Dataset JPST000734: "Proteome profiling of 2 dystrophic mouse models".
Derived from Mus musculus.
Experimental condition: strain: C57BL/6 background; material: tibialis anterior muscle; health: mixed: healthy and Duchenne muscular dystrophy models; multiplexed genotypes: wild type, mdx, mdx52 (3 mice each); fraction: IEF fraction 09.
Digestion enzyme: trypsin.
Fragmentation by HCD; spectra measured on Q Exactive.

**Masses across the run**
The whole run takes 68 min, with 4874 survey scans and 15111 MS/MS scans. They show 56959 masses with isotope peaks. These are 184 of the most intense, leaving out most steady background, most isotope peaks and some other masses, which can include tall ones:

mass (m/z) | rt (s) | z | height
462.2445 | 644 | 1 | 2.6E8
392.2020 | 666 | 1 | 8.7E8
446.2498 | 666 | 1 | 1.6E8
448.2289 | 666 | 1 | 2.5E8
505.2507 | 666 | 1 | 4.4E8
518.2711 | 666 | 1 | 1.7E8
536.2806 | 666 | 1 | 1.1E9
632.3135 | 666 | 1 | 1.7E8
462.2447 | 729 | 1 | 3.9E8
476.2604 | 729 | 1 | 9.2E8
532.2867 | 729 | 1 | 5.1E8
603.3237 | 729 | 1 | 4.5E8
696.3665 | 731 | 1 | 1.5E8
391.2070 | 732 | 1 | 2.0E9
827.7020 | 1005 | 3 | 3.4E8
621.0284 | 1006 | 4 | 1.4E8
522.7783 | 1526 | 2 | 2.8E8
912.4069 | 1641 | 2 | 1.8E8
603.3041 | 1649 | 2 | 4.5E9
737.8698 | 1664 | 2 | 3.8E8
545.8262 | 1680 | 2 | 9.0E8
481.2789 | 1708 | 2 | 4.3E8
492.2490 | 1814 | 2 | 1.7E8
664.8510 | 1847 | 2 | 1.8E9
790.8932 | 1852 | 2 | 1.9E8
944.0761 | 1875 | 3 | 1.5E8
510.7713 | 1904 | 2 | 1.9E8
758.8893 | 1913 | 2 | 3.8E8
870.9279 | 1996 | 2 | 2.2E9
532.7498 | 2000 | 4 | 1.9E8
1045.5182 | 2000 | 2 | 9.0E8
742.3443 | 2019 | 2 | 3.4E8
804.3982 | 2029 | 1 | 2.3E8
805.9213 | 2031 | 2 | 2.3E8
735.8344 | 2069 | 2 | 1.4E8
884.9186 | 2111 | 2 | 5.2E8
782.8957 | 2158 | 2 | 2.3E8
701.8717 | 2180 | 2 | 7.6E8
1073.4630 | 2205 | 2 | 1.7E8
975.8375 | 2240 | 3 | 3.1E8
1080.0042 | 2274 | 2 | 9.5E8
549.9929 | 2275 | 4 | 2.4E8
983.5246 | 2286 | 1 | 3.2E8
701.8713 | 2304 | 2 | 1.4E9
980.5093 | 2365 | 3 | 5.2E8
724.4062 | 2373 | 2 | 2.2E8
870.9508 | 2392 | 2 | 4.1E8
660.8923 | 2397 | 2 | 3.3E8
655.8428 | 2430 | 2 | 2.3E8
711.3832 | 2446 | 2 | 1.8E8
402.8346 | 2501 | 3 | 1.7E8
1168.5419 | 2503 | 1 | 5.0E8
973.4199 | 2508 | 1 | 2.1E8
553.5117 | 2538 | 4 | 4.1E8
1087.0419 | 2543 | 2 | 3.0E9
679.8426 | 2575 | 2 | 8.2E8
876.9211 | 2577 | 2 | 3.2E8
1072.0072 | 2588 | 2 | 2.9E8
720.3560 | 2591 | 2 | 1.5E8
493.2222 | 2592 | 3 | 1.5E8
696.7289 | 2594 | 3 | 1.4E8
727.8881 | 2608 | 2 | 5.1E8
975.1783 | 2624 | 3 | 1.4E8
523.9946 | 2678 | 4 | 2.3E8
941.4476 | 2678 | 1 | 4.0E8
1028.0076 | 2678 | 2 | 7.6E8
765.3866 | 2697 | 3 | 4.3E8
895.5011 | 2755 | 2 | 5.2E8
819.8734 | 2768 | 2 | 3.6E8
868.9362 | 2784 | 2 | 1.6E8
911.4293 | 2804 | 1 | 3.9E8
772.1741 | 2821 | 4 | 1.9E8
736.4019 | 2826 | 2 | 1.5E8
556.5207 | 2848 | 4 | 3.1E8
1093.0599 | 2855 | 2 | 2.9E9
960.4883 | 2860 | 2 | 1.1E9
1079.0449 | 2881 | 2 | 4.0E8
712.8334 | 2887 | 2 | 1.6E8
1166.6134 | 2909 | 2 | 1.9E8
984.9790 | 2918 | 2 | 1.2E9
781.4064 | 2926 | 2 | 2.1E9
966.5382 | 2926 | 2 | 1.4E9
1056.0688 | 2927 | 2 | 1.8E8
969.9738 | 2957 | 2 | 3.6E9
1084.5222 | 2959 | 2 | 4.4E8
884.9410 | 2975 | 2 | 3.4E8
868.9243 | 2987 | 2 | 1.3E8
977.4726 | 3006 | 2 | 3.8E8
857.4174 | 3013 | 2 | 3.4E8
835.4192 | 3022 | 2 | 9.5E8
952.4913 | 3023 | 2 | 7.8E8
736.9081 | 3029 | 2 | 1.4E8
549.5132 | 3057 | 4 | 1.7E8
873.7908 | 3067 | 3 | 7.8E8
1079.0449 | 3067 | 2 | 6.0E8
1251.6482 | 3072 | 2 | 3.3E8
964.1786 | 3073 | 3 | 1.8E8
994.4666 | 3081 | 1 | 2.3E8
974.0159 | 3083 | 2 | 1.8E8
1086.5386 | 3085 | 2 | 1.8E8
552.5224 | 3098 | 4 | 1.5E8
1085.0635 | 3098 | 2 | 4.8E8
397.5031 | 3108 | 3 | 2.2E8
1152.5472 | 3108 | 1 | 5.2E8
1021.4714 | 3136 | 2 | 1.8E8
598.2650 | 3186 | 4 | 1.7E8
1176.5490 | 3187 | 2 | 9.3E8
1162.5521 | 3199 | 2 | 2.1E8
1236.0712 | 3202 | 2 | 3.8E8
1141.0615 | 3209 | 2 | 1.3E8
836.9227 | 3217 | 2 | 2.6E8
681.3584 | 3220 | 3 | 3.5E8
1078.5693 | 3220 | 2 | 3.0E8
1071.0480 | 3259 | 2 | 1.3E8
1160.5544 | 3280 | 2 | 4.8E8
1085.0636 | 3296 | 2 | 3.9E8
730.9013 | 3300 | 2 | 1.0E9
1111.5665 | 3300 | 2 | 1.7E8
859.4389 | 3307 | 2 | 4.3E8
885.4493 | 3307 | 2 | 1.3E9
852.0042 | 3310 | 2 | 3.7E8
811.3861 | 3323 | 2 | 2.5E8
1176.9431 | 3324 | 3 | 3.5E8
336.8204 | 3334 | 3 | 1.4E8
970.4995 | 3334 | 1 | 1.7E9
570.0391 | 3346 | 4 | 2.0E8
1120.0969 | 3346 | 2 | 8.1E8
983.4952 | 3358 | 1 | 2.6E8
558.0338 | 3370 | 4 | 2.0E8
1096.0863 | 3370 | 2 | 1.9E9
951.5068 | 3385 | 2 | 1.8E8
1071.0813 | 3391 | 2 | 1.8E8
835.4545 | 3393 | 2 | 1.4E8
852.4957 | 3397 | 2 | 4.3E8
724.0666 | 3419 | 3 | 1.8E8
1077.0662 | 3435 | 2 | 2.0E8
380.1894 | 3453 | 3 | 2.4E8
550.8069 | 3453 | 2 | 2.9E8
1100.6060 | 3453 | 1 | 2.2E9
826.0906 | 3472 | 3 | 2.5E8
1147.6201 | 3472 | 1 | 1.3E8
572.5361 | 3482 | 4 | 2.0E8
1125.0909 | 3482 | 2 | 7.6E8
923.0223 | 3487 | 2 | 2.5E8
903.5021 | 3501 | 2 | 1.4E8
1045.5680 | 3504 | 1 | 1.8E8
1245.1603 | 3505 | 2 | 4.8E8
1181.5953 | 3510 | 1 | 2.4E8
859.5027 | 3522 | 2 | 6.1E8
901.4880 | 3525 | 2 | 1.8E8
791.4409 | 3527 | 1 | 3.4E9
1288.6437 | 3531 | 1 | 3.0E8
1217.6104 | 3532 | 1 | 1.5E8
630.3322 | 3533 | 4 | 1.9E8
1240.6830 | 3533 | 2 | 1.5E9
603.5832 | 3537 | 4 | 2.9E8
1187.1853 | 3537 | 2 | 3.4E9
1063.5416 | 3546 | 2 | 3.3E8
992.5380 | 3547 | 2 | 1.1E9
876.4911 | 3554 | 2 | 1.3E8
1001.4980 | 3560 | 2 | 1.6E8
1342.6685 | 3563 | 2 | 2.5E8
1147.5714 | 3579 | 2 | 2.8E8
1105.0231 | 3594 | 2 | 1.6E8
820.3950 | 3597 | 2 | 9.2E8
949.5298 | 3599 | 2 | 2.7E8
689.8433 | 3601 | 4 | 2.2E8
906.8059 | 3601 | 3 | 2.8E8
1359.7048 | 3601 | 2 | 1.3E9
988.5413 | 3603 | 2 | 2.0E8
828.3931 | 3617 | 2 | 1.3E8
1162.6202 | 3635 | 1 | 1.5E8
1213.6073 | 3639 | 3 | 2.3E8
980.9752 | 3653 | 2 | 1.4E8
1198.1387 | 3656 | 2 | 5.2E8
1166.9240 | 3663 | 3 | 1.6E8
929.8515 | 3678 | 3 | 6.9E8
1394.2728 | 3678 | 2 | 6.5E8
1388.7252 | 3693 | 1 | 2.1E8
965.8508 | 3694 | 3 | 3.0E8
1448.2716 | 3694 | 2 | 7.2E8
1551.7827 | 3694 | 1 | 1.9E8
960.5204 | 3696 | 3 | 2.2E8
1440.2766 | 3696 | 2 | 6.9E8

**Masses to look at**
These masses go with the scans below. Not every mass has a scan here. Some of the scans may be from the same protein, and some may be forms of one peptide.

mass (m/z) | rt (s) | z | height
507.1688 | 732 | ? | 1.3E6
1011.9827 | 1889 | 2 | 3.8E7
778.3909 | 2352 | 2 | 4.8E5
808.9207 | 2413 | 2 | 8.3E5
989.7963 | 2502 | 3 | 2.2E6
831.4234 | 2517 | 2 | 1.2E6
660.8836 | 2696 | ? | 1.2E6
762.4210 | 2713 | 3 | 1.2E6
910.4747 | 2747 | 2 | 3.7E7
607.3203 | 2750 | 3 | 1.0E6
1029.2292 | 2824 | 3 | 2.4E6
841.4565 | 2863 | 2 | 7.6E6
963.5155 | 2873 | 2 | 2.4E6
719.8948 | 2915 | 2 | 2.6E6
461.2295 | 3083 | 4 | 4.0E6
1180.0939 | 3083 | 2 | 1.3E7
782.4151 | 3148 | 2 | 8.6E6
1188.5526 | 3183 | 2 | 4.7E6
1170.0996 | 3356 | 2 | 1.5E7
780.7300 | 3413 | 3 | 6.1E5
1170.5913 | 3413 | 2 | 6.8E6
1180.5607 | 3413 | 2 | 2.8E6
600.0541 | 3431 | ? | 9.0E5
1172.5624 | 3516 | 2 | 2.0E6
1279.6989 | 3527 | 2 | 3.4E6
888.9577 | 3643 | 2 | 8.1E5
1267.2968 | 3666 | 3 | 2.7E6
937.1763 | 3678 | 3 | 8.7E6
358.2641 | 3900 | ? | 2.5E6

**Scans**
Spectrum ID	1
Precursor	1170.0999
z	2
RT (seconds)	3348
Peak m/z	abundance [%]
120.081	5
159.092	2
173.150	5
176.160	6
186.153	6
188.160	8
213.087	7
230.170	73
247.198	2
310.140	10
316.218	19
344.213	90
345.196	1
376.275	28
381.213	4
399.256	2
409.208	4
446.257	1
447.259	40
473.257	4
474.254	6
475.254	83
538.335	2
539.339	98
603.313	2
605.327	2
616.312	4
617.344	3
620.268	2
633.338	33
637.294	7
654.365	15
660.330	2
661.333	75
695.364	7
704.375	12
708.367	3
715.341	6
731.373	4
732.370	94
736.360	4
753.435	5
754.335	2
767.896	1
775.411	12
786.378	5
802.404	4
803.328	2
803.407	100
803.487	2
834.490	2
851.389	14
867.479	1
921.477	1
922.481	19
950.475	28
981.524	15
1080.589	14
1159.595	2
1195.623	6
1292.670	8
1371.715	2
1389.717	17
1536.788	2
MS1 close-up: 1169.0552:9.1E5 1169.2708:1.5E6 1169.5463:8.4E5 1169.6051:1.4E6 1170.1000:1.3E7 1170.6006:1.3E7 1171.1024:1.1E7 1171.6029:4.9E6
Fragment annotation: y(1) +K(+229.16) at 376.28, y(2) +Y at 539.34, y(3) +D at 654.37, y(4) +V at 753.44, y(5) +N at 867.48, y(7) +GG at 981.52, y(8) +V at 1080.59, y(9) +D at 1195.62, y(10) +P at 1292.67, y(11) +P at 1389.72, y(11)++ at 695.36, y(12) +F at 1536.79, b(1) +(+229.16)-N at 344.21, b(2) +M at 475.25, b(3) +W at 661.33, b(4) +A at 732.37, b(5) +A at 803.41, b(6) +F at 950.48, y(11)-H2O at 1371.72, b(4)-NH3 at 715.34, b(5)-NH3 at 786.38, a(1) at 316.22, a(2) at 447.26, a(3) at 633.34, a(4) at 704.38, a(5) at 775.41, a(6) at 922.48, internal-PD at 213.09, internal-PPD at 310.14, internal-PPDV at 409.21, F immonium at 120.08, W immonium at 159.09, whole tag at 230.17
Candidate: (+229.16)-NMWAAFPPDVGGNVDYK(+229.16)
ID confidence: very high

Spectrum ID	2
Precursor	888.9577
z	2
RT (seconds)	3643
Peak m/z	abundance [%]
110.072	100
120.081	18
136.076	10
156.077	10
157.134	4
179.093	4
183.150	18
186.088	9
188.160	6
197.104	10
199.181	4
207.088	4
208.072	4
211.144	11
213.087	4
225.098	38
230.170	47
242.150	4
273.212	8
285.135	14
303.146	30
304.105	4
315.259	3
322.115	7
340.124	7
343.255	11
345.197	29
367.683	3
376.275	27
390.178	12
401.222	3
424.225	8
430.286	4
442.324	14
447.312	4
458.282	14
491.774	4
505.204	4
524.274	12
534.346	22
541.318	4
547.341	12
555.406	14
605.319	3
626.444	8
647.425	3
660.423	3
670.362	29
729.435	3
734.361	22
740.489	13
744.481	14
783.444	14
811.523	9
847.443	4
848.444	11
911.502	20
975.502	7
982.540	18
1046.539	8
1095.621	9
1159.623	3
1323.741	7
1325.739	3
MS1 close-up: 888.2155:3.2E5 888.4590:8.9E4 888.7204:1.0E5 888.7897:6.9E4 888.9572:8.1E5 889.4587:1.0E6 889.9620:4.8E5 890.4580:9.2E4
Fragment annotation: y(2) +HF at 303.15, y(3) +S at 390.18, y(4) +D at 505.20, b(1) +(+229.16)-D at 345.20, b(2) +L at 458.28, b(3) +M(+15.99) at 605.32, b(4) +E at 734.36, b(5) +L at 847.44, b(6) +Q at 975.50, b(7) +A at 1046.54, b(8) +L at 1159.62, y(2)-H2O at 285.14, b(3)-CH4SO at 541.32, b(4)-CH4SO at 670.36, b(5)-CH4SO at 783.44, b(6)-CH4SO at 911.50, b(7)-CH4SO at 982.54, b(8)-CH4SO at 1095.62, b(10)-CH4SO at 1323.74, a(2) at 430.29, internal-DSH-H2O at 322.12, internal-DSH at 340.12, H immonium at 110.07, F immonium at 120.08, whole tag at 230.17
Candidate: (+229.16)-DLM(+15.99)ELQALIDSHF
ID confidence: very high

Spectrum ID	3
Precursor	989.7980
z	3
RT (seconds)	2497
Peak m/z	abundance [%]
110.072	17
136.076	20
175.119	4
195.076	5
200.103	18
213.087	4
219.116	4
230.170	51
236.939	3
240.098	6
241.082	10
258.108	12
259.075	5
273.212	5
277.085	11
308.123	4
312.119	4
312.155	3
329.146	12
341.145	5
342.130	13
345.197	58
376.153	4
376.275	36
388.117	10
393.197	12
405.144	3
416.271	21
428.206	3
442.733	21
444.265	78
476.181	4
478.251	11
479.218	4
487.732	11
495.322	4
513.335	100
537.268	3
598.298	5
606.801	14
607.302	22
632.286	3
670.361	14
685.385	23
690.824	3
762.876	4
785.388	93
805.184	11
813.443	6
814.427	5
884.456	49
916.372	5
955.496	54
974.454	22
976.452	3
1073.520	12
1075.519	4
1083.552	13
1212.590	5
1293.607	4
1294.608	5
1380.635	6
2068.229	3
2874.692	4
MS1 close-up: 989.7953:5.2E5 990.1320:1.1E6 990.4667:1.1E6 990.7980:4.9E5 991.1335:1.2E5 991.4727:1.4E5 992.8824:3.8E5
Fragment annotation: y(1) +K(+229.16) at 376.28, y(2) +H at 513.34, y(4) +GD at 685.39, y(5) +E at 814.43, y(6) +C(+57.02) at 974.45, y(6)++ at 487.73, y(7) +V at 1073.52, y(7)++ at 537.27, y(9) +GY at 1293.61, y(10) +S at 1380.64, y(10)++ at 690.82, b(1) +(+229.16)-D at 345.20, b(2) +V at 444.27, b(4) +PE at 670.36, b(5) +D at 785.39, b(6) +V at 884.46, b(7) +A at 955.50, b(8) +Q at 1083.55, b(9) +E at 1212.59, y(2)-H2O at 495.32, y(6)-NH3++ at 479.22, a(2) at 416.27, internal-AQ at 200.10, internal-QE-H2O at 240.10, internal-QE at 258.11, internal-EM(+15.99)-H2O at 259.08, internal-EM(+15.99) at 277.09, internal-SGY at 308.12, internal-AQE at 329.15, internal-PED at 342.13, internal-EM(+15.99)V at 376.15, internal-QEM(+15.99) at 405.14, internal-AQEM(+15.99) at 476.18, H immonium at 110.07, Y immonium at 136.08, whole tag at 230.17, y(9) iso1 at 1294.61
Candidate: (+229.16)-DVPEDVAQEM(+15.99)VESGYVC(+57.02)EGDHK(+229.16)
ID confidence: very high

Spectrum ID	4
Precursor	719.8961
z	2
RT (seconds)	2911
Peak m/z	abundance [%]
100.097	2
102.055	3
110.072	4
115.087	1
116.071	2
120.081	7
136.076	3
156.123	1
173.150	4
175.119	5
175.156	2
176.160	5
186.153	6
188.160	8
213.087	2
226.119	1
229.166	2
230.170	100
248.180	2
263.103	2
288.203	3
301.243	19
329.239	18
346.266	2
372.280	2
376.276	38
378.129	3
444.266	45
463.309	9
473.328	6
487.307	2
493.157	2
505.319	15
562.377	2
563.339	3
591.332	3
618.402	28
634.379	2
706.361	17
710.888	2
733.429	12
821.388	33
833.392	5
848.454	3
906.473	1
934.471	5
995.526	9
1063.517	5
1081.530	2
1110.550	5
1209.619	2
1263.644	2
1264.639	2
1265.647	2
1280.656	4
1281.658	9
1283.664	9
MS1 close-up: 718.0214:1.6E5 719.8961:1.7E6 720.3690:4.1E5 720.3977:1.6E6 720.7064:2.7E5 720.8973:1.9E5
Fragment annotation: y(1) +K(+229.16) at 376.28, y(2) +Q(+0.98) at 505.32, y(3) +I at 618.40, y(4) +D at 733.43, y(5) +D at 848.45, y(6) +F at 995.53, y(7) +D at 1110.55, b(1) +(+229.16)-V at 329.24, b(2) +D at 444.27, b(3) +F at 591.33, b(4) +D at 706.36, b(5) +D at 821.39, b(6) +I at 934.47, b(7) +Q(+0.98) at 1063.52, y(2)-H2O at 487.31, a(1) at 301.24, a(3) at 563.34, a(6) at 906.47, parent-H2O++ at 710.89, internal-DF at 263.10, internal-DFD at 378.13, internal-DFDD at 493.16, F immonium at 120.08, whole tag at 230.17
Candidate: (+229.16)-VDFDDIQ(+0.98)K(+229.16)
ID confidence: very high

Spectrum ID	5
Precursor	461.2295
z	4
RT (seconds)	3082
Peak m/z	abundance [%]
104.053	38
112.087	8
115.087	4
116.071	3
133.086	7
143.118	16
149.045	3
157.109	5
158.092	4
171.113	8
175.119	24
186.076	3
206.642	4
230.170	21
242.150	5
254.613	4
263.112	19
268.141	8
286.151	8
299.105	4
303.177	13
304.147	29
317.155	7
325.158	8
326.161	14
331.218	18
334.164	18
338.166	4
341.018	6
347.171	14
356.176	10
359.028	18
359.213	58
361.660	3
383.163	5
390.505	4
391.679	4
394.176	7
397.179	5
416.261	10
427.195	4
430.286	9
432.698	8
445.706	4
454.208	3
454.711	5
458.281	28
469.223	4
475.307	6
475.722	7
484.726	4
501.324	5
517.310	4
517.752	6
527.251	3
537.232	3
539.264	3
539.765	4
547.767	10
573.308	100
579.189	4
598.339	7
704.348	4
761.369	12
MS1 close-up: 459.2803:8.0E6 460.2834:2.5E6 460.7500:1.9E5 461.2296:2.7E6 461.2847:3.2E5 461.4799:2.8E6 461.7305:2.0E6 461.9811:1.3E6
Fragment annotation: y(1) +R at 175.12, y(2) +Q at 303.18, y(3) +L at 416.26, y(4) +T at 517.31, y(9)++ at 484.73, b(1) +(+229.16)-E at 359.21, b(2) +V at 458.28, b(3) +D at 573.31, b(4) +M at 704.35, b(5) +G at 761.37, y(1)-H2O at 157.11, y(1)-NH3 at 158.09, y(2)-NH3 at 286.15, y(9)-H2O++ at 475.72, a(1) at 331.22, a(2) at 430.29, internal-GL-CO at 143.12, internal-GL at 171.11, internal-LQ at 242.15, M immonium at 104.05, R-NH3 immonium at 112.09, whole tag at 230.17
Candidate: (+229.16)-EVDMGLAADVGTLQR + a calcium ion in place of two protons (+37.947 Da) (site open)
ID confidence: high

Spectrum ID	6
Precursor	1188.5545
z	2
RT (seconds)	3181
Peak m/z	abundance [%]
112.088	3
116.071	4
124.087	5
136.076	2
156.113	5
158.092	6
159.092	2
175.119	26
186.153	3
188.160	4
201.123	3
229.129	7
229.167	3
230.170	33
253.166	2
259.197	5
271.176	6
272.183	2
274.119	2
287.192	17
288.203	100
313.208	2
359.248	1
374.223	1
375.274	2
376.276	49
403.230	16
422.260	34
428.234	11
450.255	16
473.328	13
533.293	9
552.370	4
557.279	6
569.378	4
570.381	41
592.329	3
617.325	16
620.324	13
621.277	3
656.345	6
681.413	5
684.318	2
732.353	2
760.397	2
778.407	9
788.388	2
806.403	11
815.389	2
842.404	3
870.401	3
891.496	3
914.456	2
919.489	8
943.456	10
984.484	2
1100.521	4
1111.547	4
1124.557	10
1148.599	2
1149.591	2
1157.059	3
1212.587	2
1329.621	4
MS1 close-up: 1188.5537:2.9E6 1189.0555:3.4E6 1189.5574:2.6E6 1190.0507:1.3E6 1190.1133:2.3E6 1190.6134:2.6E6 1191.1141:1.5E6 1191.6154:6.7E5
Fragment annotation: y(1) +R at 175.12, y(2) +L at 288.20, y(3) +D at 403.23, y(5) +VD at 617.33, y(6) +D at 732.35, b(1) +(+229.16)-G at 287.19, b(2) +Y at 450.26, b(4) +M(+15.99)S at 684.32, b(5) +W at 870.40, b(8) +ITQ at 1212.59, y(1)-NH3 at 158.09, y(2)-NH3 at 271.18, y(7)-CH4SO at 815.39, y(8)-CH4SO at 914.46, y(10)-CH4SO at 1100.52, y(12)-CH4SO at 1329.62, b(3)-CH4SO at 533.29, b(4)-CH4SO at 620.32, b(5)-CH4SO at 806.40, b(6)-CH4SO at 919.49, b(8)-CH4SO at 1148.60, a(1) at 259.20, a(2) at 422.26, a(5) at 842.40, internal-SW at 274.12, R-NH3 immonium at 112.09, Y immonium at 136.08, W immonium at 159.09, whole tag at 230.17
Candidate: (+229.16)-GYM(+15.99)SWITQGEVM(+15.99)DVDDLR
ID confidence: very high

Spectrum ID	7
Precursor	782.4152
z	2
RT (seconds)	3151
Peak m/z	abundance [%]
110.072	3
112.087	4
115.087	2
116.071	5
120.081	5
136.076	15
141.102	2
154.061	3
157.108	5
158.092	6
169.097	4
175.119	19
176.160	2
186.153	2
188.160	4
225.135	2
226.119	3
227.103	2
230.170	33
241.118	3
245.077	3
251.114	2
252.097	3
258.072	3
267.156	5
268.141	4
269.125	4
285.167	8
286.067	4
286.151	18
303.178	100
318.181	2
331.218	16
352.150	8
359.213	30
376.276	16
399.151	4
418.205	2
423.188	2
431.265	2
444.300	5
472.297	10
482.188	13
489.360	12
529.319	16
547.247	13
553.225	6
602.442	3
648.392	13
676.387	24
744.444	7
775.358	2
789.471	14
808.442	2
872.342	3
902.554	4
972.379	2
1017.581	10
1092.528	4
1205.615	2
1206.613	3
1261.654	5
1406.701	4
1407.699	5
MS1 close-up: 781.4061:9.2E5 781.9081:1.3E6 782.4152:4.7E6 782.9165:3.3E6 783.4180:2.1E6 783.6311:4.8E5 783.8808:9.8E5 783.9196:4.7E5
Fragment annotation: y(1) +R at 175.12, y(2) +Q at 303.18, y(3) +D at 418.21, y(4) +E at 547.25, y(6) +ID at 775.36, y(9) +GFI at 1092.53, y(10) +L at 1205.62, b(1) +(+229.16)-E at 359.21, b(2) +L at 472.30, b(3) +G at 529.32, b(4) +F at 676.39, b(5) +I at 789.47, b(6) +I at 902.55, b(7) +D at 1017.58, b(9) +ED at 1261.65, y(1)-H2O at 157.11, y(1)-NH3 at 158.09, y(2)-H2O at 285.17, y(2)-NH3 at 286.15, a(1) at 331.22, a(2) at 444.30, a(4) at 648.39, internal-DE at 245.08, internal-LGF at 318.18, internal-LGFI at 431.27, R-NH3 immonium at 112.09, F immonium at 120.08, whole tag at 230.17, y(10) iso1 at 1206.61
Candidate: (+229.16)-ELGFIIDEDQR
ID confidence: very high

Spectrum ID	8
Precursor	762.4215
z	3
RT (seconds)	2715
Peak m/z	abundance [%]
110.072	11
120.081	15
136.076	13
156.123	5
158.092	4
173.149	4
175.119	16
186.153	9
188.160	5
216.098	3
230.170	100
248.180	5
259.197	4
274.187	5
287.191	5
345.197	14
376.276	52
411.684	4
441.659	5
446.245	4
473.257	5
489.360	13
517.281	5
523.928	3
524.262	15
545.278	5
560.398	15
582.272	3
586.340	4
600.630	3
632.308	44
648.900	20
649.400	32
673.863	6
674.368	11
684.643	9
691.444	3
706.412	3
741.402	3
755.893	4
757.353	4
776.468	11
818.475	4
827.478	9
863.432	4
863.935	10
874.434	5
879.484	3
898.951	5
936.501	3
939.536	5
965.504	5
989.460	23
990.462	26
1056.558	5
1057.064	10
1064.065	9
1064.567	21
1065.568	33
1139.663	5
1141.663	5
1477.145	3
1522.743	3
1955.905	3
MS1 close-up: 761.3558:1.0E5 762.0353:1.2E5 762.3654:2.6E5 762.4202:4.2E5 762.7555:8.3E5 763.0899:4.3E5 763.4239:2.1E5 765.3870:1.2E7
Fragment annotation: y(1) +K(+229.16) at 376.28, y(2) +L at 489.36, y(3) +A at 560.40, y(5) +SE at 776.47, y(6) +Y at 939.54, y(7)++ +K(+229.16) at 648.90, y(8)++ +D at 706.41, y(10)++ +EL at 827.48, b(1) +(+229.16)-G at 287.19, b(3) +TE at 517.28, b(4) +D at 632.31, b(6) +EL at 874.43, b(7) +D at 989.46, b(8)++ +K(+229.16) at 673.86, b(11)++ +YSE at 863.43, b(12)++ +A at 898.95, y(10)-H2O++ at 818.48, a(1) at 259.20, Y immonium at 136.08, whole tag at 230.17, y(7)++ iso1 at 649.40, b(7) iso1 at 990.46
Candidate: (+229.16)-GTEDELDK(+229.16)YSEALK(+229.16)
ID confidence: very high

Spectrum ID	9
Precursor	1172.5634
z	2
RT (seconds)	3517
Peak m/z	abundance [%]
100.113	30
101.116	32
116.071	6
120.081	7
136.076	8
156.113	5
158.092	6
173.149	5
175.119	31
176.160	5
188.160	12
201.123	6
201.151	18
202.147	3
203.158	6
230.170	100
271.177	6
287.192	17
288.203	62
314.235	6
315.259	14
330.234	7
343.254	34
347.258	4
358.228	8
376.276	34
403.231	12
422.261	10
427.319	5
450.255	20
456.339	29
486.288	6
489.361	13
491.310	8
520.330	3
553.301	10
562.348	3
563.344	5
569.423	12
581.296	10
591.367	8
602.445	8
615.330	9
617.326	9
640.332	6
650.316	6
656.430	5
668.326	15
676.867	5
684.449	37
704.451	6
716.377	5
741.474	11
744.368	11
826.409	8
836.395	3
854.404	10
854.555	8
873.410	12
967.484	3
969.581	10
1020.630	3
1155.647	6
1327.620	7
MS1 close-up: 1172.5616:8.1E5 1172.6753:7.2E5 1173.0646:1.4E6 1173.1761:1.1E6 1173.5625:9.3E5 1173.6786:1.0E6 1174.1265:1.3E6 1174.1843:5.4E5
Against scan 6, the neutral mass is about 31.98 Da lighter. The peaks in common include that scan's b(1), b(2), y(1), y(2), y(3) and y(5).
Fragment annotation: y(1) +R at 175.12, y(2) +L at 288.20, y(3) +D at 403.23, y(5) +VD at 617.33, b(1) +(+229.16)-G at 287.19, b(2) +Y at 450.26, b(3) +M at 581.30, b(4) +S at 668.33, b(5) +W at 854.40, b(6) +I at 967.48, y(1)-NH3 at 158.09, y(2)-NH3 at 271.18, y(15)-H2O++ at 873.41, b(4)-H2O at 650.32, b(5)-H2O at 836.40, a(2) at 422.26, a(3) at 553.30, a(4) at 640.33, a(5) at 826.41, Y immonium at 136.08, whole tag at 230.17
Candidate: (+229.16)-GYMSWITQGEVMDVDDLR
ID confidence: very high

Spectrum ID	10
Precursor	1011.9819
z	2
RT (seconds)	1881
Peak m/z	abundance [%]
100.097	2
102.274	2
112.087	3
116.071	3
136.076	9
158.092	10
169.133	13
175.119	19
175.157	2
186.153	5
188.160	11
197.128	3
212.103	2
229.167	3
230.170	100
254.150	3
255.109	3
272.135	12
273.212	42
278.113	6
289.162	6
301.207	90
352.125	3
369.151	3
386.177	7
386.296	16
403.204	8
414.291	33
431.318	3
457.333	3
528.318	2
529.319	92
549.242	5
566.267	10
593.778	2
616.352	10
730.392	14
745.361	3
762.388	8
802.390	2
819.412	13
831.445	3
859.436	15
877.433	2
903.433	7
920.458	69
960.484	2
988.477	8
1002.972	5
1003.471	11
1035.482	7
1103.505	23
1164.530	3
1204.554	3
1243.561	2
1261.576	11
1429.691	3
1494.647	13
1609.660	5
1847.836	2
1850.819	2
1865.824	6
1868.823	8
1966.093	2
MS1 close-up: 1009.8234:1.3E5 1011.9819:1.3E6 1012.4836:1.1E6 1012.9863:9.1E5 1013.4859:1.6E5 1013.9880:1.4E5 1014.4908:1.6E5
Fragment annotation: y(1) +R at 175.12, y(2) +N at 289.16, y(3) +N at 403.20, y(4) +Y at 566.27, y(6) +PV at 762.39, y(7) +G at 819.41, y(8) +T at 920.46, y(9) +D at 1035.48, y(10) +E at 1164.53, y(13) +SNE at 1494.65, y(14) +D at 1609.66, b(1) +(+229.16)-A at 301.21, b(2) +I at 414.29, b(3) +D at 529.32, b(4) +S at 616.35, b(5) +N at 730.39, b(6) +E at 859.44, b(7) +E at 988.48, b(8) +D at 1103.51, b(9) +T at 1204.55, b(10) +G at 1261.58, y(1)-NH3 at 158.09, y(2)-NH3 at 272.14, y(3)-NH3 at 386.18, y(4)-NH3 at 549.24, y(6)-NH3 at 745.36, y(7)-NH3 at 802.39, y(8)-NH3 at 903.43, b(10)-H2O at 1243.56, a(1) at 273.21, a(2) at 386.30, a(6) at 831.45, a(7) at 960.48, parent-H2O++ at 1002.97, parent-NH3++ at 1003.47, internal-PV-CO at 169.13, internal-PV at 197.13, internal-GPV at 254.15, internal-YN at 278.11, R-NH3 immonium at 112.09, Y immonium at 136.08, whole tag at 230.17
Candidate: (+229.16)-AIDSNEEDTGPVYNNR
ID confidence: very high

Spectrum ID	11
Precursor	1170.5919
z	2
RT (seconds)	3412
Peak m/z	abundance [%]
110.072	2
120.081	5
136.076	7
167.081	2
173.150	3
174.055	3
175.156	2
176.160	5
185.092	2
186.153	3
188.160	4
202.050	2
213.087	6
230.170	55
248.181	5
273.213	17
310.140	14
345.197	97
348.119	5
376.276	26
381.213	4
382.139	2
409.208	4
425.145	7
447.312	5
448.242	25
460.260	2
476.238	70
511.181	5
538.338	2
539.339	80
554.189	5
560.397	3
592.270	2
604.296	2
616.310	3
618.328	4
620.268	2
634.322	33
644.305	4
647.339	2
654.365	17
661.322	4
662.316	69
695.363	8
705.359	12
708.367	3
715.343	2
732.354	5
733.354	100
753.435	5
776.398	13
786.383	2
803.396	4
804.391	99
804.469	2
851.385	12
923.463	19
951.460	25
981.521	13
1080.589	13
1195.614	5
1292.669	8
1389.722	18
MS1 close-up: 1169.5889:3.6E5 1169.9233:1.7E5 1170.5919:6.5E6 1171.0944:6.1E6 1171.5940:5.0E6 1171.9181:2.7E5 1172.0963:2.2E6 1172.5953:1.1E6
Relative to scan 1, this peptide measures about 0.98 Da heavier. Recurring here: scan 1's y(3), y(4), y(7), y(8), y(9), y(10), y(11) and y(11)++. Shifted by that mass: scan 1's b(1) to 345.20, b(2) to 476.24, b(3) to 662.32, b(4) to 733.35, b(5) to 804.39.
Fragment annotation: y(1) +K(+229.16) at 376.28, y(2) +Y at 539.34, y(3) +D at 654.37, y(4) +V at 753.44, y(7) +GGN at 981.52, y(8) +V at 1080.59, y(9) +D at 1195.61, y(10) +P at 1292.67, y(11) +P at 1389.72, y(11)++ at 695.36, b(1) +(+229.16)-N(+0.98) at 345.20, b(2) +M at 476.24, b(3) +W at 662.32, b(4) +A at 733.35, b(5) +A at 804.39, b(6) +F at 951.46, b(3)-H2O at 644.31, b(4)-H2O at 715.34, b(5)-H2O at 786.38, a(2) at 448.24, a(3) at 634.32, a(4) at 705.36, a(5) at 776.40, a(6) at 923.46, internal-PD-CO at 185.09, internal-PD at 213.09, internal-PPD at 310.14, internal-PPDV at 409.21, F immonium at 120.08, Y immonium at 136.08, whole tag at 230.17
Candidate: (+229.16)-N(+0.98)MWAAFPPDVGGNVDYK(+229.16)
ID confidence: very high

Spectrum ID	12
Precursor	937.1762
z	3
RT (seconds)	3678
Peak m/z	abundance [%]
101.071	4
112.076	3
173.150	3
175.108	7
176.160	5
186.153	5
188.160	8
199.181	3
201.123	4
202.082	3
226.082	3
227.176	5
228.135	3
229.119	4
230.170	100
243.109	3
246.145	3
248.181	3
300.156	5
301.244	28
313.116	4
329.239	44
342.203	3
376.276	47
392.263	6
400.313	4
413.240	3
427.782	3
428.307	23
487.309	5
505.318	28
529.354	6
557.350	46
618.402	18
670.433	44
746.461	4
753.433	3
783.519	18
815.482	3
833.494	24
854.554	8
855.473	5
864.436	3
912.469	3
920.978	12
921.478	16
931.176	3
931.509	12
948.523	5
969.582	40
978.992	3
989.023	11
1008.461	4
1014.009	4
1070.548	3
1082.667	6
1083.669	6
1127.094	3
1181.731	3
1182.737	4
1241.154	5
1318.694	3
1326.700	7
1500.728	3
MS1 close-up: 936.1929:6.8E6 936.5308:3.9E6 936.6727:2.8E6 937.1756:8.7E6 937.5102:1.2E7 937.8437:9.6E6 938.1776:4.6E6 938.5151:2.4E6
Fragment annotation: y(1) +K(+229.16) at 376.28, y(2) +E at 505.32, y(3) +I at 618.40, y(4) +Q at 746.46, y(5) +S at 833.49, y(6) +D at 948.52, y(11) at 1500.73, y(13)++ +VQ at 864.44, y(14)++ +I at 920.98, y(16)++ +AD at 1014.01, y(17)++ +L at 1070.55, y(18)++ +L at 1127.09, y(20)++ +VE at 1241.15, b(1) +(+229.16)-V at 329.24, b(2) +V at 428.31, b(3) +E at 557.35, b(4) +L at 670.43, b(5) +L at 783.52, b(6) +A at 854.55, b(7) +D at 969.58, b(8) +I at 1082.67, b(9) +V at 1181.73, y(2)-H2O at 487.31, y(5)-H2O at 815.48, y(14)-NH3++ at 912.47, a(1) at 301.24, a(2) at 400.31, a(3) at 529.35, parent-H2O+++ at 931.18, parent-NH3+++ at 931.51, internal-LL-CO at 199.18, internal-SL at 201.12, internal-NS at 202.08, internal-LL at 227.18, internal-VQ at 228.14, internal-VE at 229.12, internal-QN at 243.11, internal-LAD at 300.16, internal-VEL at 342.20, internal-LLAD at 413.24, Q immonium at 101.07, whole tag at 230.17, y(14)++ iso1 at 921.48, b(8) iso1 at 1083.67, b(9) iso1 at 1182.74
Candidate: (+229.16)-VVELLADIVQNSSLEDSQIEK(+229.16) with a sodium ion in place of a proton (+21.982 Da) (unlocalised)
ID confidence: high

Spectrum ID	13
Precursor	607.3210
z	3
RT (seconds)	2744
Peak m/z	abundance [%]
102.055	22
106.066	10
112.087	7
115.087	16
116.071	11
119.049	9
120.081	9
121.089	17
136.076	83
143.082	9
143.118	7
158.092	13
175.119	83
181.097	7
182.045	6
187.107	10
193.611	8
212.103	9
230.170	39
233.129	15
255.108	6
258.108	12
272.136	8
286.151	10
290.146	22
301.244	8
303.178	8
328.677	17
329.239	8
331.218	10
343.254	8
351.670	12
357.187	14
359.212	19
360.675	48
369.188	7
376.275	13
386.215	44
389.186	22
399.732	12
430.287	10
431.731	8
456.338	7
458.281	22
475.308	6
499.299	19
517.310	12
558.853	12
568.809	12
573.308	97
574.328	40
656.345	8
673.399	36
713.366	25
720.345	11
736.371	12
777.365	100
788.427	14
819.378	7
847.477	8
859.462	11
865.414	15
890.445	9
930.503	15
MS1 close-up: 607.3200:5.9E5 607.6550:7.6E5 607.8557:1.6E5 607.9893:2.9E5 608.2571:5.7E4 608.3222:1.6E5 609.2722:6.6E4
Compared with scan 5, the neutral mass is about 21.95 Da lighter. The peaks in common include scan 5's b(1), b(2), b(3), y(1), y(2) and y(4).
Fragment annotation: y(1) +R at 175.12, y(2) +Q at 303.18, y(4) +TL at 517.31, y(5) +G at 574.33, y(6) +V at 673.40, y(7) +D at 788.43, y(8) +A at 859.46, y(9) +A at 930.50, b(1) +(+229.16)-E at 359.21, b(2) +V at 458.28, b(3) +D at 573.31, b(4) +M(+15.99) at 720.35, b(5) +G at 777.37, b(6) +L at 890.45, y(1)-NH3 at 158.09, y(2)-NH3 at 286.15, y(4)-H2O at 499.30, b(4)-CH4SO at 656.35, b(5)-CH4SO at 713.37, a(1) at 331.22, a(2) at 430.29, internal-AA-CO at 115.09, internal-AA at 143.08, internal-AAD at 258.11, internal-M(+15.99)GLA at 389.19, E immonium at 102.06, R-NH3 immonium at 112.09, whole tag at 230.17
Candidate: (+229.16)-EVDM(+15.99)GLAADVGTLQR
ID confidence: very high

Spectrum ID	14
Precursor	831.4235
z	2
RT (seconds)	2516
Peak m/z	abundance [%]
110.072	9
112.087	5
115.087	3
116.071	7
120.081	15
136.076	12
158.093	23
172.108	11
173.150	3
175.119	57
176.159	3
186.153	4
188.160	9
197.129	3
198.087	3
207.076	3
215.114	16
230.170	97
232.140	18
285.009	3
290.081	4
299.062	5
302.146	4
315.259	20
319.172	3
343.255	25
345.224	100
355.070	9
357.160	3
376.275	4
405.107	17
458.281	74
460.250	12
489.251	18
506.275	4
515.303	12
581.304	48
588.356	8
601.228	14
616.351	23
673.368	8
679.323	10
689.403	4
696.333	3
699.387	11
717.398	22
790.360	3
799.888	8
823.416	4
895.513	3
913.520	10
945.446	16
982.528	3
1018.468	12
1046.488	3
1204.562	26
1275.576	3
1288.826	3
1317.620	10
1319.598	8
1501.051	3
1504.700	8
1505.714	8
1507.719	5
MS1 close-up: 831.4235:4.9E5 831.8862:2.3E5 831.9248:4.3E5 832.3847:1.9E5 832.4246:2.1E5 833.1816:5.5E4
Fragment annotation: y(1) +R at 175.12, y(2) +G at 232.14, y(3) +I at 345.22, y(4) +D at 460.25, y(8) at 945.45, y(9) +T at 1046.49, y(11) +GT at 1204.56, y(12) +D at 1319.60, b(1) +(+229.16)-L at 343.26, b(2) +D at 458.28, b(3) +G at 515.30, b(4) +T at 616.35, b(5) +T at 717.40, b(7) +PV at 913.52, b(10) +C(+57.02)ED at 1317.62, y(1)-NH3 at 158.09, y(2)-NH3 at 215.11, b(5)-H2O at 699.39, b(7)-H2O at 895.51, a(1) at 315.26, a(4) at 588.36, a(5) at 689.40, internal-PV at 197.13, internal-C(+57.02)E at 290.08, internal-PVC(+57.02) at 357.16, internal-C(+57.02)ED at 405.11, internal-PVC(+57.02)ED at 601.23, R-NH3 immonium at 112.09, whole tag at 230.17
Candidate: (+229.16)-LDGTTPVC(+57.02)EDIGR
ID confidence: very high

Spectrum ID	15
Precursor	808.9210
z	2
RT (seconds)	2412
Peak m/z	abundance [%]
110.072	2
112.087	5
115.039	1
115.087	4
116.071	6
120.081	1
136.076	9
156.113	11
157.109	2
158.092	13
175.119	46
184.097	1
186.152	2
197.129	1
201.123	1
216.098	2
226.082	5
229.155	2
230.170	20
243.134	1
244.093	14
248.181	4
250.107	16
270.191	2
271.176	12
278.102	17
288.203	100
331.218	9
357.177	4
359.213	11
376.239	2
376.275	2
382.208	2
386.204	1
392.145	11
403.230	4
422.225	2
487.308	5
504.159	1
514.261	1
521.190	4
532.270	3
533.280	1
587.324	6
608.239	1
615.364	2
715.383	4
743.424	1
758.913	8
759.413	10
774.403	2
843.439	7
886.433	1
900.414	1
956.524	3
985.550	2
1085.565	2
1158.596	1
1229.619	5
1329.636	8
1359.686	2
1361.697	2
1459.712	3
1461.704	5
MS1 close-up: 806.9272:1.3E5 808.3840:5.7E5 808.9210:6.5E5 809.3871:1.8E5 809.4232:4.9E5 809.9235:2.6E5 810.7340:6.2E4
Fragment annotation: y(1) +R at 175.12, y(2) +L at 288.20, y(3) +D at 403.23, y(4) +E at 532.27, y(6) +LE at 774.40, b(1) +(+229.16)-E at 359.21, b(2) +K(+100.02) at 587.32, b(3) +Q at 715.38, b(4) +Q at 843.44, b(5) +L at 956.52, b(6) +E at 1085.57, b(8) +ED at 1329.64, y(1)-H2O at 157.11, y(1)-NH3 at 158.09, y(2)-H2O at 270.19, y(2)-NH3 at 271.18, y(3)-NH3 at 386.20, y(4)-H2O at 514.26, a(1) at 331.22, internal-LE at 243.13, internal-K(+100.02)Q at 357.18, R-NH3 immonium at 112.09, whole tag at 230.17
Candidate: (+229.16)-EK(+100.02)QQLEEDLR
ID confidence: high

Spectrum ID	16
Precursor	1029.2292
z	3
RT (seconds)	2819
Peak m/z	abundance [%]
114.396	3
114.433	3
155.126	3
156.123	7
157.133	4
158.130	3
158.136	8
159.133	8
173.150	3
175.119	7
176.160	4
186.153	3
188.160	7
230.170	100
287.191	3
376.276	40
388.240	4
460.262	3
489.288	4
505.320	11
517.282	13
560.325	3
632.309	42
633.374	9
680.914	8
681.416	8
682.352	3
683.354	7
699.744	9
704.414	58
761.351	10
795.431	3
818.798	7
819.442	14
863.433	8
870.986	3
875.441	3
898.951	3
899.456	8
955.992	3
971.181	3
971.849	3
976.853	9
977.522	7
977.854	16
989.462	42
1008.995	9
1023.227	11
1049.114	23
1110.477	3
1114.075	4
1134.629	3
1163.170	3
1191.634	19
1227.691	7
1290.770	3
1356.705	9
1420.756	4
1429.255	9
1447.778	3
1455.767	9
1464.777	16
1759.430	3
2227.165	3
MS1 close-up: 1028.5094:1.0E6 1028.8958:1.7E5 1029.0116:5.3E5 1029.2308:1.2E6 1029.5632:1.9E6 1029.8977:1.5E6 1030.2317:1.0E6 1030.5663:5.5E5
Relative to scan 8, the neutral mass is about 800.42 Da heavier. The peaks in common include that scan's b(1), b(3), b(4), b(7), b(11)++, b(12)++ and y(1). Shifted by that mass, divided by the ion's charge: that scan's y(7)++ to 1049.11 (y(12)++ here), y(10)++ to 1227.69 (y(15)++ here).
Fragment annotation: y(1) +K(+229.16) at 376.28, y(2) +E at 505.32, y(3) +Q at 633.37, y(4) +A at 704.41, y(5) +D at 819.44, y(8)++ +ALK(+229.16) at 680.91, y(12)++ at 1049.11, y(14)++ +LD at 1163.17, y(15)++ +E at 1227.69, b(1) +(+229.16)-G at 287.19, b(2) +T at 388.24, b(3) +E at 517.28, b(4) +D at 632.31, b(5) +E at 761.35, b(7) +LD at 989.46, b(11)++ at 863.43, b(12)++ +A at 898.95, b(15)++ +LK(+229.16)D at 1191.63, a(3) at 489.29, parent-H2O+++ at 1023.23, whole tag at 230.17, y(8)++ iso1 at 681.42
Candidate: (+229.16)-GTEDELDK(+229.16)YSEALK(+229.16)DAQEK(+229.16)
ID confidence: very high

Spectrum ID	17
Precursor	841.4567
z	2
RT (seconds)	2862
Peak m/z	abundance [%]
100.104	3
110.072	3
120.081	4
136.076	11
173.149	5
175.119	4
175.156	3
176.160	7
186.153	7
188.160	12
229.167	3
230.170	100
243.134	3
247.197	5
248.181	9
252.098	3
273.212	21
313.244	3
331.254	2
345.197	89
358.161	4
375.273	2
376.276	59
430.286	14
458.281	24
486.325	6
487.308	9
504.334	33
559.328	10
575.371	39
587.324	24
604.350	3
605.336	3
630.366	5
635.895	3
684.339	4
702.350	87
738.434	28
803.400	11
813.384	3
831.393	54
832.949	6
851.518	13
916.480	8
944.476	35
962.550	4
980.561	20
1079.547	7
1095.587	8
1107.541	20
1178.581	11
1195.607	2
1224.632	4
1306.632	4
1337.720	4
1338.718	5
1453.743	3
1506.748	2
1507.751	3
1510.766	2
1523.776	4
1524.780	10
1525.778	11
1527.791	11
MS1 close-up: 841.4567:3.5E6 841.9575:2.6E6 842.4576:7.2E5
Fragment annotation: y(1) +K(+229.16) at 376.28, y(2) +Q at 504.33, y(3) +A at 575.37, y(4) +Y at 738.43, y(5) +L at 851.52, y(6) +E at 980.56, y(7) +D at 1095.59, y(8) +E at 1224.63, y(9) +L at 1337.72, b(1) +(+229.16)-D at 345.20, b(2) +L at 458.28, b(3) +E at 587.32, b(4) +D at 702.35, b(5) +E at 831.39, b(6) +L at 944.48, b(7) +Y at 1107.54, b(8) +A at 1178.58, b(9) +Q at 1306.63, y(2)-H2O at 486.33, y(2)-NH3 at 487.31, y(6)-H2O at 962.55, b(4)-H2O at 684.34, b(5)-H2O at 813.38, a(2) at 430.29, a(3) at 559.33, a(5) at 803.40, a(6) at 916.48, a(7) at 1079.55, parent-NH3++ at 832.95, internal-LE at 243.13, internal-LED at 358.16, Y immonium at 136.08, whole tag at 230.17, y(9) iso1 at 1338.72
Candidate: (+229.16)-DLEDELYAQK(+229.16)
ID confidence: very high

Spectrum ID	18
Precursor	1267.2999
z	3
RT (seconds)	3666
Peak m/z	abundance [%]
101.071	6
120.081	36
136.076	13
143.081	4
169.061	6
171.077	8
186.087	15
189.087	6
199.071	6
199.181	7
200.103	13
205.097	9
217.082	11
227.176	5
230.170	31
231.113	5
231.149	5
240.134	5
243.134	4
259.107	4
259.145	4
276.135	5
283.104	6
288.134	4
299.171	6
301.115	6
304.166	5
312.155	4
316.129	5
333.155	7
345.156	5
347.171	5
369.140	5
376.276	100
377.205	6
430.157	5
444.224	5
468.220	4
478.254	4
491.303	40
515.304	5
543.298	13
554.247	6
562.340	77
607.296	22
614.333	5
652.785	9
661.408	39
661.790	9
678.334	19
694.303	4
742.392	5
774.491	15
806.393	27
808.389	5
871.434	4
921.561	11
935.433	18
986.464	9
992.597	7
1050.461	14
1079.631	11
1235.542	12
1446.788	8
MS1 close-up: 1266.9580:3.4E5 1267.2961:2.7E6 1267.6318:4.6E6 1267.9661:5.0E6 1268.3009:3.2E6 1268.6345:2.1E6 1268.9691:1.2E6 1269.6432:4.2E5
Fragment annotation: y(1) +K(+229.16) at 376.28, y(2) +D at 491.30, y(3) +A at 562.34, y(4) +V at 661.41, y(5) +L at 774.49, y(6) +F at 921.56, y(7) +A at 992.60, y(8) +S at 1079.63, y(11) +GFY at 1446.79, b(1) +(+229.16)-M(+15.99) at 377.21, b(2) +T at 478.25, b(3) +E at 607.30, b(4) +A at 678.33, b(5) +Q at 806.39, b(6) +E at 935.43, b(7) +D at 1050.46, b(9) +GQ at 1235.54, b(3)-CH4SO at 543.30, b(4)-CH4SO at 614.33, b(5)-CH4SO at 742.39, b(6)-CH4SO at 871.43, b(7)-CH4SO at 986.46, internal-ST-H2O at 171.08, internal-GQ at 186.09, internal-ST at 189.09, internal-SE-H2O at 199.07, internal-LI-CO at 199.18, internal-AQ at 200.10, internal-FG at 205.10, internal-SE at 217.08, internal-LI at 227.18, internal-EL at 243.13, internal-QF at 276.14, internal-IGQ at 299.17, internal-DGQ at 301.12, internal-FGV at 304.17, internal-GQF at 333.16, internal-QEDG at 430.16, Q immonium at 101.07, F immonium at 120.08, Y immonium at 136.08, whole tag at 230.17
Candidate: (+229.16)-M(+15.99)TEAQEDGQSTSELIGQFGVGFYSAFLVADK(+229.16)
ID confidence: very high

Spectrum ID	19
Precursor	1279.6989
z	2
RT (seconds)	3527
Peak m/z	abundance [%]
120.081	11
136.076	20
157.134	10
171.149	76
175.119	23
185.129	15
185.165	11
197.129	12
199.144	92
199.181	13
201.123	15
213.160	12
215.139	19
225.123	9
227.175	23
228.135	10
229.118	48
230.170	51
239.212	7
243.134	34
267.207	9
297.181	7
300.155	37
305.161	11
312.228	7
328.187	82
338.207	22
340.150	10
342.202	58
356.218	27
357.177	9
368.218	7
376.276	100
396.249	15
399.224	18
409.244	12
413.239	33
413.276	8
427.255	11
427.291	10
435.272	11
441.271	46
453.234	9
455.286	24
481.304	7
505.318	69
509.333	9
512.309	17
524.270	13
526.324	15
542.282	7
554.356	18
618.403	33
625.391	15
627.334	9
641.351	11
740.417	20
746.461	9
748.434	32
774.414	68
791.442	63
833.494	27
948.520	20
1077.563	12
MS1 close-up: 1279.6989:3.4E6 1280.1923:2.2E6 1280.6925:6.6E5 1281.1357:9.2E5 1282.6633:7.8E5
Compared with scan 12, the neutral mass is about 251.12 Da lighter. Recurring here: that scan's y(1), y(2), y(3), y(4), y(5) and y(6).
Fragment annotation: y(1) +K(+229.16) at 376.28, y(2) +E at 505.32, y(3) +I at 618.40, y(4) +Q at 746.46, y(5) +S at 833.49, y(6) +D at 948.52, y(7) +E at 1077.56, b(2) +VV at 199.14, b(3) +E at 328.19, b(4) +L at 441.27, b(5) +L at 554.36, b(6) +A at 625.39, b(7) +D at 740.42, a(2) at 171.15, a(4) at 413.28, internal-LAD at 300.16, internal-ELL-H2O at 338.21, internal-VEL at 342.20, internal-ELL at 356.22, internal-ADIV at 399.22, internal-LLAD at 413.24, internal-ELLA at 427.26, internal-VELL at 455.29, whole tag at 230.17
Candidate: VVELLADIVQNSSLEDSQIEK(+229.16)
ID confidence: very high

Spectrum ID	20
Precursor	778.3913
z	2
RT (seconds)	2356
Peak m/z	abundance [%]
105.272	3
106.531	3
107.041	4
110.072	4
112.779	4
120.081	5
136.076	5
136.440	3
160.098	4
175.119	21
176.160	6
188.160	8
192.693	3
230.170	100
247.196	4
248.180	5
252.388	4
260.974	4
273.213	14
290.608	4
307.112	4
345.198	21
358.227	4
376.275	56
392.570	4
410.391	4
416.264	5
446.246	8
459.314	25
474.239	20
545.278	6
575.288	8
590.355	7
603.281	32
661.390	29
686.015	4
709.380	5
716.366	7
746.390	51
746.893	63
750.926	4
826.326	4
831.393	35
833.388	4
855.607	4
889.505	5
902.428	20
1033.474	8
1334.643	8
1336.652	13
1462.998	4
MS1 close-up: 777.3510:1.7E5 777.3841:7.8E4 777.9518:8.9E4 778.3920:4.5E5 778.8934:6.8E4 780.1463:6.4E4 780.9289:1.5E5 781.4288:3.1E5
Fragment annotation: y(1) +K(+229.16) at 376.28, b(1) +(+229.16)-N(+0.98) at 345.20, b(2) +E at 474.24, b(3) +E at 603.28, b(4) +L at 716.37, b(5) +D at 831.39, b(6) +A at 902.43, b(7) +M at 1033.47, y(2)-CH4SO at 459.31, y(3)-CH4SO at 590.36, y(4)-CH4SO at 661.39, y(6)-CH4SO at 889.51, a(2) at 446.25, a(3) at 575.29, parent-CH4SO++ at 746.39, whole tag at 230.17, parent-CH4SO++ iso1 at 746.89
Candidate: (+229.16)-N(+0.98)EELDAMM(+15.99)K(+229.16)
ID confidence: high
Lower-ranked matches: (+229.16)-N(+0.98)EELDAM(+15.99)MK(+229.16) [very low]
Localization is not certain.

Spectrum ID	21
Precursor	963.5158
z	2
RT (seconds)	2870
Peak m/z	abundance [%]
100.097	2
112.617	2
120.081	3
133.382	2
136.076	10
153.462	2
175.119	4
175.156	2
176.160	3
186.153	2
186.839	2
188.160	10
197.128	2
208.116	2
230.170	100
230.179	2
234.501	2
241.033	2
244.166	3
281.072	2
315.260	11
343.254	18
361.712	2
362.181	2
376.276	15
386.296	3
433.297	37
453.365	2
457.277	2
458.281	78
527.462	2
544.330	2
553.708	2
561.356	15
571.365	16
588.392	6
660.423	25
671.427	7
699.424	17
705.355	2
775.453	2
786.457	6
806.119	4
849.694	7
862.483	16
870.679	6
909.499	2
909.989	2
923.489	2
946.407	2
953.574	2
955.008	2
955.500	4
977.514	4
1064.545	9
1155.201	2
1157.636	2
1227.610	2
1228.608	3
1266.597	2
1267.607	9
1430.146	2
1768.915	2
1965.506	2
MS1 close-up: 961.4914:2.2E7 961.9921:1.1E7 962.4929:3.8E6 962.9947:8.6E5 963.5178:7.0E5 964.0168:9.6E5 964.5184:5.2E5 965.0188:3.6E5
Fragment annotation: y(1) +K(+229.16) at 376.28, y(2) +G at 433.30, y(3) +Q at 561.36, y(4) +V at 660.42, y(5) +D at 775.45, y(6) +S at 862.48, y(7) +D at 977.51, y(9) +SY at 1227.61, b(1) +(+229.16)-L at 343.25, b(2) +D at 458.28, b(3) +L at 571.37, b(4) +Q at 699.42, b(5) +S at 786.46, b(7) +YD at 1064.55, b(9) +SD at 1266.60, y(3)-NH3 at 544.33, a(1) at 315.26, a(4) at 671.43, parent-NH3++ at 955.01, Y immonium at 136.08, whole tag at 230.17
Candidate: (+229.16)-LDLQSYDSDVQGK(+229.16)
ID confidence: very high

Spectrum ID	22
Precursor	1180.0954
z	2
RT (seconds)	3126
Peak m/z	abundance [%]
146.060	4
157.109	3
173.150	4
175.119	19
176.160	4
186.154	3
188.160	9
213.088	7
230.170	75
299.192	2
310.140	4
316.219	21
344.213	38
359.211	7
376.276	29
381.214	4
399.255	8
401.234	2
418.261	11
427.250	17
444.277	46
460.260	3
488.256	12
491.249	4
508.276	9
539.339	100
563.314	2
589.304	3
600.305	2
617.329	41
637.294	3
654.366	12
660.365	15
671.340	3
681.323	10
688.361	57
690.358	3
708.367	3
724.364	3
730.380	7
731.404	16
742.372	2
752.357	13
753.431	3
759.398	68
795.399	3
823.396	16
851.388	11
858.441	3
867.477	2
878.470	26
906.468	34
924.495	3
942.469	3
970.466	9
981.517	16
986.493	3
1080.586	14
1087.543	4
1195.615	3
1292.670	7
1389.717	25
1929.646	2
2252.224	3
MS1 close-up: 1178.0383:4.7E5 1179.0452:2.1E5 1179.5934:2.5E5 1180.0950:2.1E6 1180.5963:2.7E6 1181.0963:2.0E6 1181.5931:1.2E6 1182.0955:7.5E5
Against scan 1, this peptide measures about 19.99 Da heavier. Shared peaks include that scan's y(3), y(4), y(5), y(7), y(8), y(9), y(10) and y(11). Moved by the same mass: scan 1's b(3) to 681.32, b(4) to 752.36, b(5) to 823.40, b(6) to 970.47.
Fragment annotation: y(1) +K(+229.16) at 376.28, y(2) +Y at 539.34, y(3) +D at 654.37, y(4) +V at 753.43, y(5) +N at 867.48, y(6) +G at 924.50, y(7) +G at 981.52, y(8) +V at 1080.59, y(9) +D at 1195.62, y(10) +P at 1292.67, y(11) +P at 1389.72, b(1) +(+229.16)-N at 344.21, b(2) +M(+15.99) at 491.25, b(3) +W(+3.99) at 681.32, b(4) +A at 752.36, b(5) +A at 823.40, b(6) +F at 970.47, y(9)-H2O++ at 589.30, b(2)-CH4SO at 427.25, b(4)-CH4SO at 688.36, b(5)-CH4SO at 759.40, b(6)-CH4SO at 906.47, a(1) at 316.22, a(4) at 724.36, a(5) at 795.40, a(6) at 942.47, internal-PPD at 310.14, whole tag at 230.17
Candidate: (+229.16)-NM(+15.99)W(+3.99)AAFPPDVGGNVDYK(+229.16)
ID confidence: high

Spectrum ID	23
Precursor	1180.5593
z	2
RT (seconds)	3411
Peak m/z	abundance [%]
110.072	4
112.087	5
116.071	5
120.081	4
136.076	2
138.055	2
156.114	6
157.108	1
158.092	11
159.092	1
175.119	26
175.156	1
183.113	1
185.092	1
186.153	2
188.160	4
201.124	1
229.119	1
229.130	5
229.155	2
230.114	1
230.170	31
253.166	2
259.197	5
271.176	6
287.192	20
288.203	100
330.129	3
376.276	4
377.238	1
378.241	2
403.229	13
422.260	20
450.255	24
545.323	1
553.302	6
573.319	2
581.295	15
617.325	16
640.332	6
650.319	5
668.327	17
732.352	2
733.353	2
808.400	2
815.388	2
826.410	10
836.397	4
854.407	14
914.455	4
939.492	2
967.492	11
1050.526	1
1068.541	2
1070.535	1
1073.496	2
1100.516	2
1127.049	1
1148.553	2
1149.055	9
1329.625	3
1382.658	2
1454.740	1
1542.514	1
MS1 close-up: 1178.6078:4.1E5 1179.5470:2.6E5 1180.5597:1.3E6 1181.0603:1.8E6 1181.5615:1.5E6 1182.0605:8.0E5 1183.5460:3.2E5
Compared with scan 6, the neutral mass is about 15.99 Da lighter. The peaks in common include that scan's b(1), b(2), y(1), y(2), y(3), y(5) and y(6). Moved by the same mass: scan 6's b(4) to 668.33, b(5) to 854.41.
Fragment annotation: y(1) +R at 175.12, y(2) +L at 288.20, y(3) +D at 403.23, y(5) +VD at 617.33, y(6) +D at 732.35, b(1) +(+229.16)-G at 287.19, b(2) +Y at 450.26, b(3) +M at 581.30, b(4) +S at 668.33, b(5) +W at 854.41, b(6) +I at 967.49, b(7) +T at 1068.54, b(10) +QGE at 1382.66, y(1)-H2O at 157.11, y(1)-NH3 at 158.09, y(2)-NH3 at 271.18, y(7)-CH4SO at 815.39, y(8)-CH4SO at 914.46, y(10)-CH4SO at 1100.52, y(12)-CH4SO at 1329.63, b(4)-H2O at 650.32, b(5)-H2O at 836.40, b(7)-H2O at 1050.53, a(1) at 259.20, a(2) at 422.26, a(3) at 553.30, a(4) at 640.33, a(5) at 826.41, a(6) at 939.49, parent-CH4SO++ at 1148.55, internal-EV-CO at 201.12, internal-EV at 229.12, internal-TQ at 230.11, internal-DVD at 330.13, R-NH3 immonium at 112.09, Y immonium at 136.08, W immonium at 159.09, whole tag at 230.17
Candidate: (+229.16)-GYMSWITQGEVM(+15.99)DVDDLR
ID confidence: very high

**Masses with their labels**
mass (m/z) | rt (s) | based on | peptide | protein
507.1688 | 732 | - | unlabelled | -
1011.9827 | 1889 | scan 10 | (+229.16)-AIDSNEEDTGPVYNNR | Cacna1s
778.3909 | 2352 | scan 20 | (+229.16)-N(+0.98)EELDAMM(+15.99)K(+229.16) (site uncertain) | Myl11
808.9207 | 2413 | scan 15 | (+229.16)-EK(+100.02)QQLEEDLR | Cacna1s
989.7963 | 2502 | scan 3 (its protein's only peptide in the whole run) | (+229.16)-DVPEDVAQEM(+15.99)VESGYVC(+57.02)EGDHK(+229.16) | Wnk1 (rests on one peptide)
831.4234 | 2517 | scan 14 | (+229.16)-LDGTTPVC(+57.02)EDIGR | Uqcrc1
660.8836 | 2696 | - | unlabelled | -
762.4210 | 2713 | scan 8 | (+229.16)-GTEDELDK(+229.16)YSEALK(+229.16) | Tpm1 (or a close relative)
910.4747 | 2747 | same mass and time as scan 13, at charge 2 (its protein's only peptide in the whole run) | (+229.16)-EVDM(+15.99)GLAADVGTLQR | Ech1 (rests on one peptide)
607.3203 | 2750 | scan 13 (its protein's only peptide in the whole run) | (+229.16)-EVDM(+15.99)GLAADVGTLQR | Ech1 (rests on one peptide)
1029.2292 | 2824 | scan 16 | (+229.16)-GTEDELDK(+229.16)YSEALK(+229.16)DAQEK(+229.16) | Tpm1 (or a close relative)
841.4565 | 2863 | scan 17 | (+229.16)-DLEDELYAQK(+229.16) | Tpm1 (or a close relative)
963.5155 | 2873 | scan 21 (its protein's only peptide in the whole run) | (+229.16)-LDLQSYDSDVQGK(+229.16) | Sms (rests on one peptide)
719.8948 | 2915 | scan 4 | (+229.16)-VDFDDIQ(+0.98)K(+229.16) | Tnnt3
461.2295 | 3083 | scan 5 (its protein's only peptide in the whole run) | (+229.16)-EVDMGLAADVGTLQR, carrying a calcium ion in place of two protons (+37.947 Da) at an undetermined site | Ech1 (rests on one peptide)
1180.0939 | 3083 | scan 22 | (+229.16)-NM(+15.99)W(+3.99)AAFPPDVGGNVDYK(+229.16) | Myl11
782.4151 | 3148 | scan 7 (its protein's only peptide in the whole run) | (+229.16)-ELGFIIDEDQR | Gvin1 (rests on one peptide)
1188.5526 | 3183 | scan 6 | (+229.16)-GYM(+15.99)SWITQGEVM(+15.99)DVDDLR | Cacna1s
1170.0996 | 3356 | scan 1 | (+229.16)-NMWAAFPPDVGGNVDYK(+229.16) | Myl11
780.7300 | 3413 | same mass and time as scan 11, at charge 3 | (+229.16)-N(+0.98)MWAAFPPDVGGNVDYK(+229.16) | Myl11
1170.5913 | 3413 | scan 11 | (+229.16)-N(+0.98)MWAAFPPDVGGNVDYK(+229.16) | Myl11
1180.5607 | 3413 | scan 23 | (+229.16)-GYMSWITQGEVM(+15.99)DVDDLR | Cacna1s
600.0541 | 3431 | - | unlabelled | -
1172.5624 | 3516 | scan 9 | (+229.16)-GYMSWITQGEVMDVDDLR | Cacna1s
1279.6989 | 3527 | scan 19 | VVELLADIVQNSSLEDSQIEK(+229.16) | Uqcrc1
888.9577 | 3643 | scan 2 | (+229.16)-DLM(+15.99)ELQALIDSHF | Tnnt3
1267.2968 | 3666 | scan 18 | (+229.16)-M(+15.99)TEAQEDGQSTSELIGQFGVGFYSAFLVADK(+229.16) | Hsp90b1
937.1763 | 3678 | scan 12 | (+229.16)-VVELLADIVQNSSLEDSQIEK(+229.16) plus a sodium ion in place of a proton (+21.982 Da), site not determined | Uqcrc1
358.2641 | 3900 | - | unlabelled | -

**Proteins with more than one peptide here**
- Scans 1, 11, 20 and 22: 2 peptides of Myosin regulatory light chain 11 (Myl11, P97457). These scans cover residues 64-72 and 138-154 of its 169 residues.
- Scans 2 and 4: 2 peptides of Troponin T, fast skeletal muscle (Tnnt3, Q9QZ47). These scans cover residues 68-75 and 81-93 of its 272 residues.
- Scans 6, 9, 10, 15 and 23: 3 peptides of Voltage-dependent L-type calcium channel subunit alpha-1S (Cacna1s, Q02789). These scans cover residues 355-382 and 1023-1038 of its 1852 residues.
- Scans 8, 16 and 17: 3 peptides of Tropomyosin alpha-1 chain (Tpm1, P58771). These scans cover residues 52-70 and 255-264 of its 284 residues. Each could also come from a close relative.
- Scans 12, 14 and 19: 2 peptides of Cytochrome b-c1 complex subunit 1, mitochondrial (Uqcrc1, Q9CZ13). These scans cover residues 143-163 and 403-415 of its 480 residues.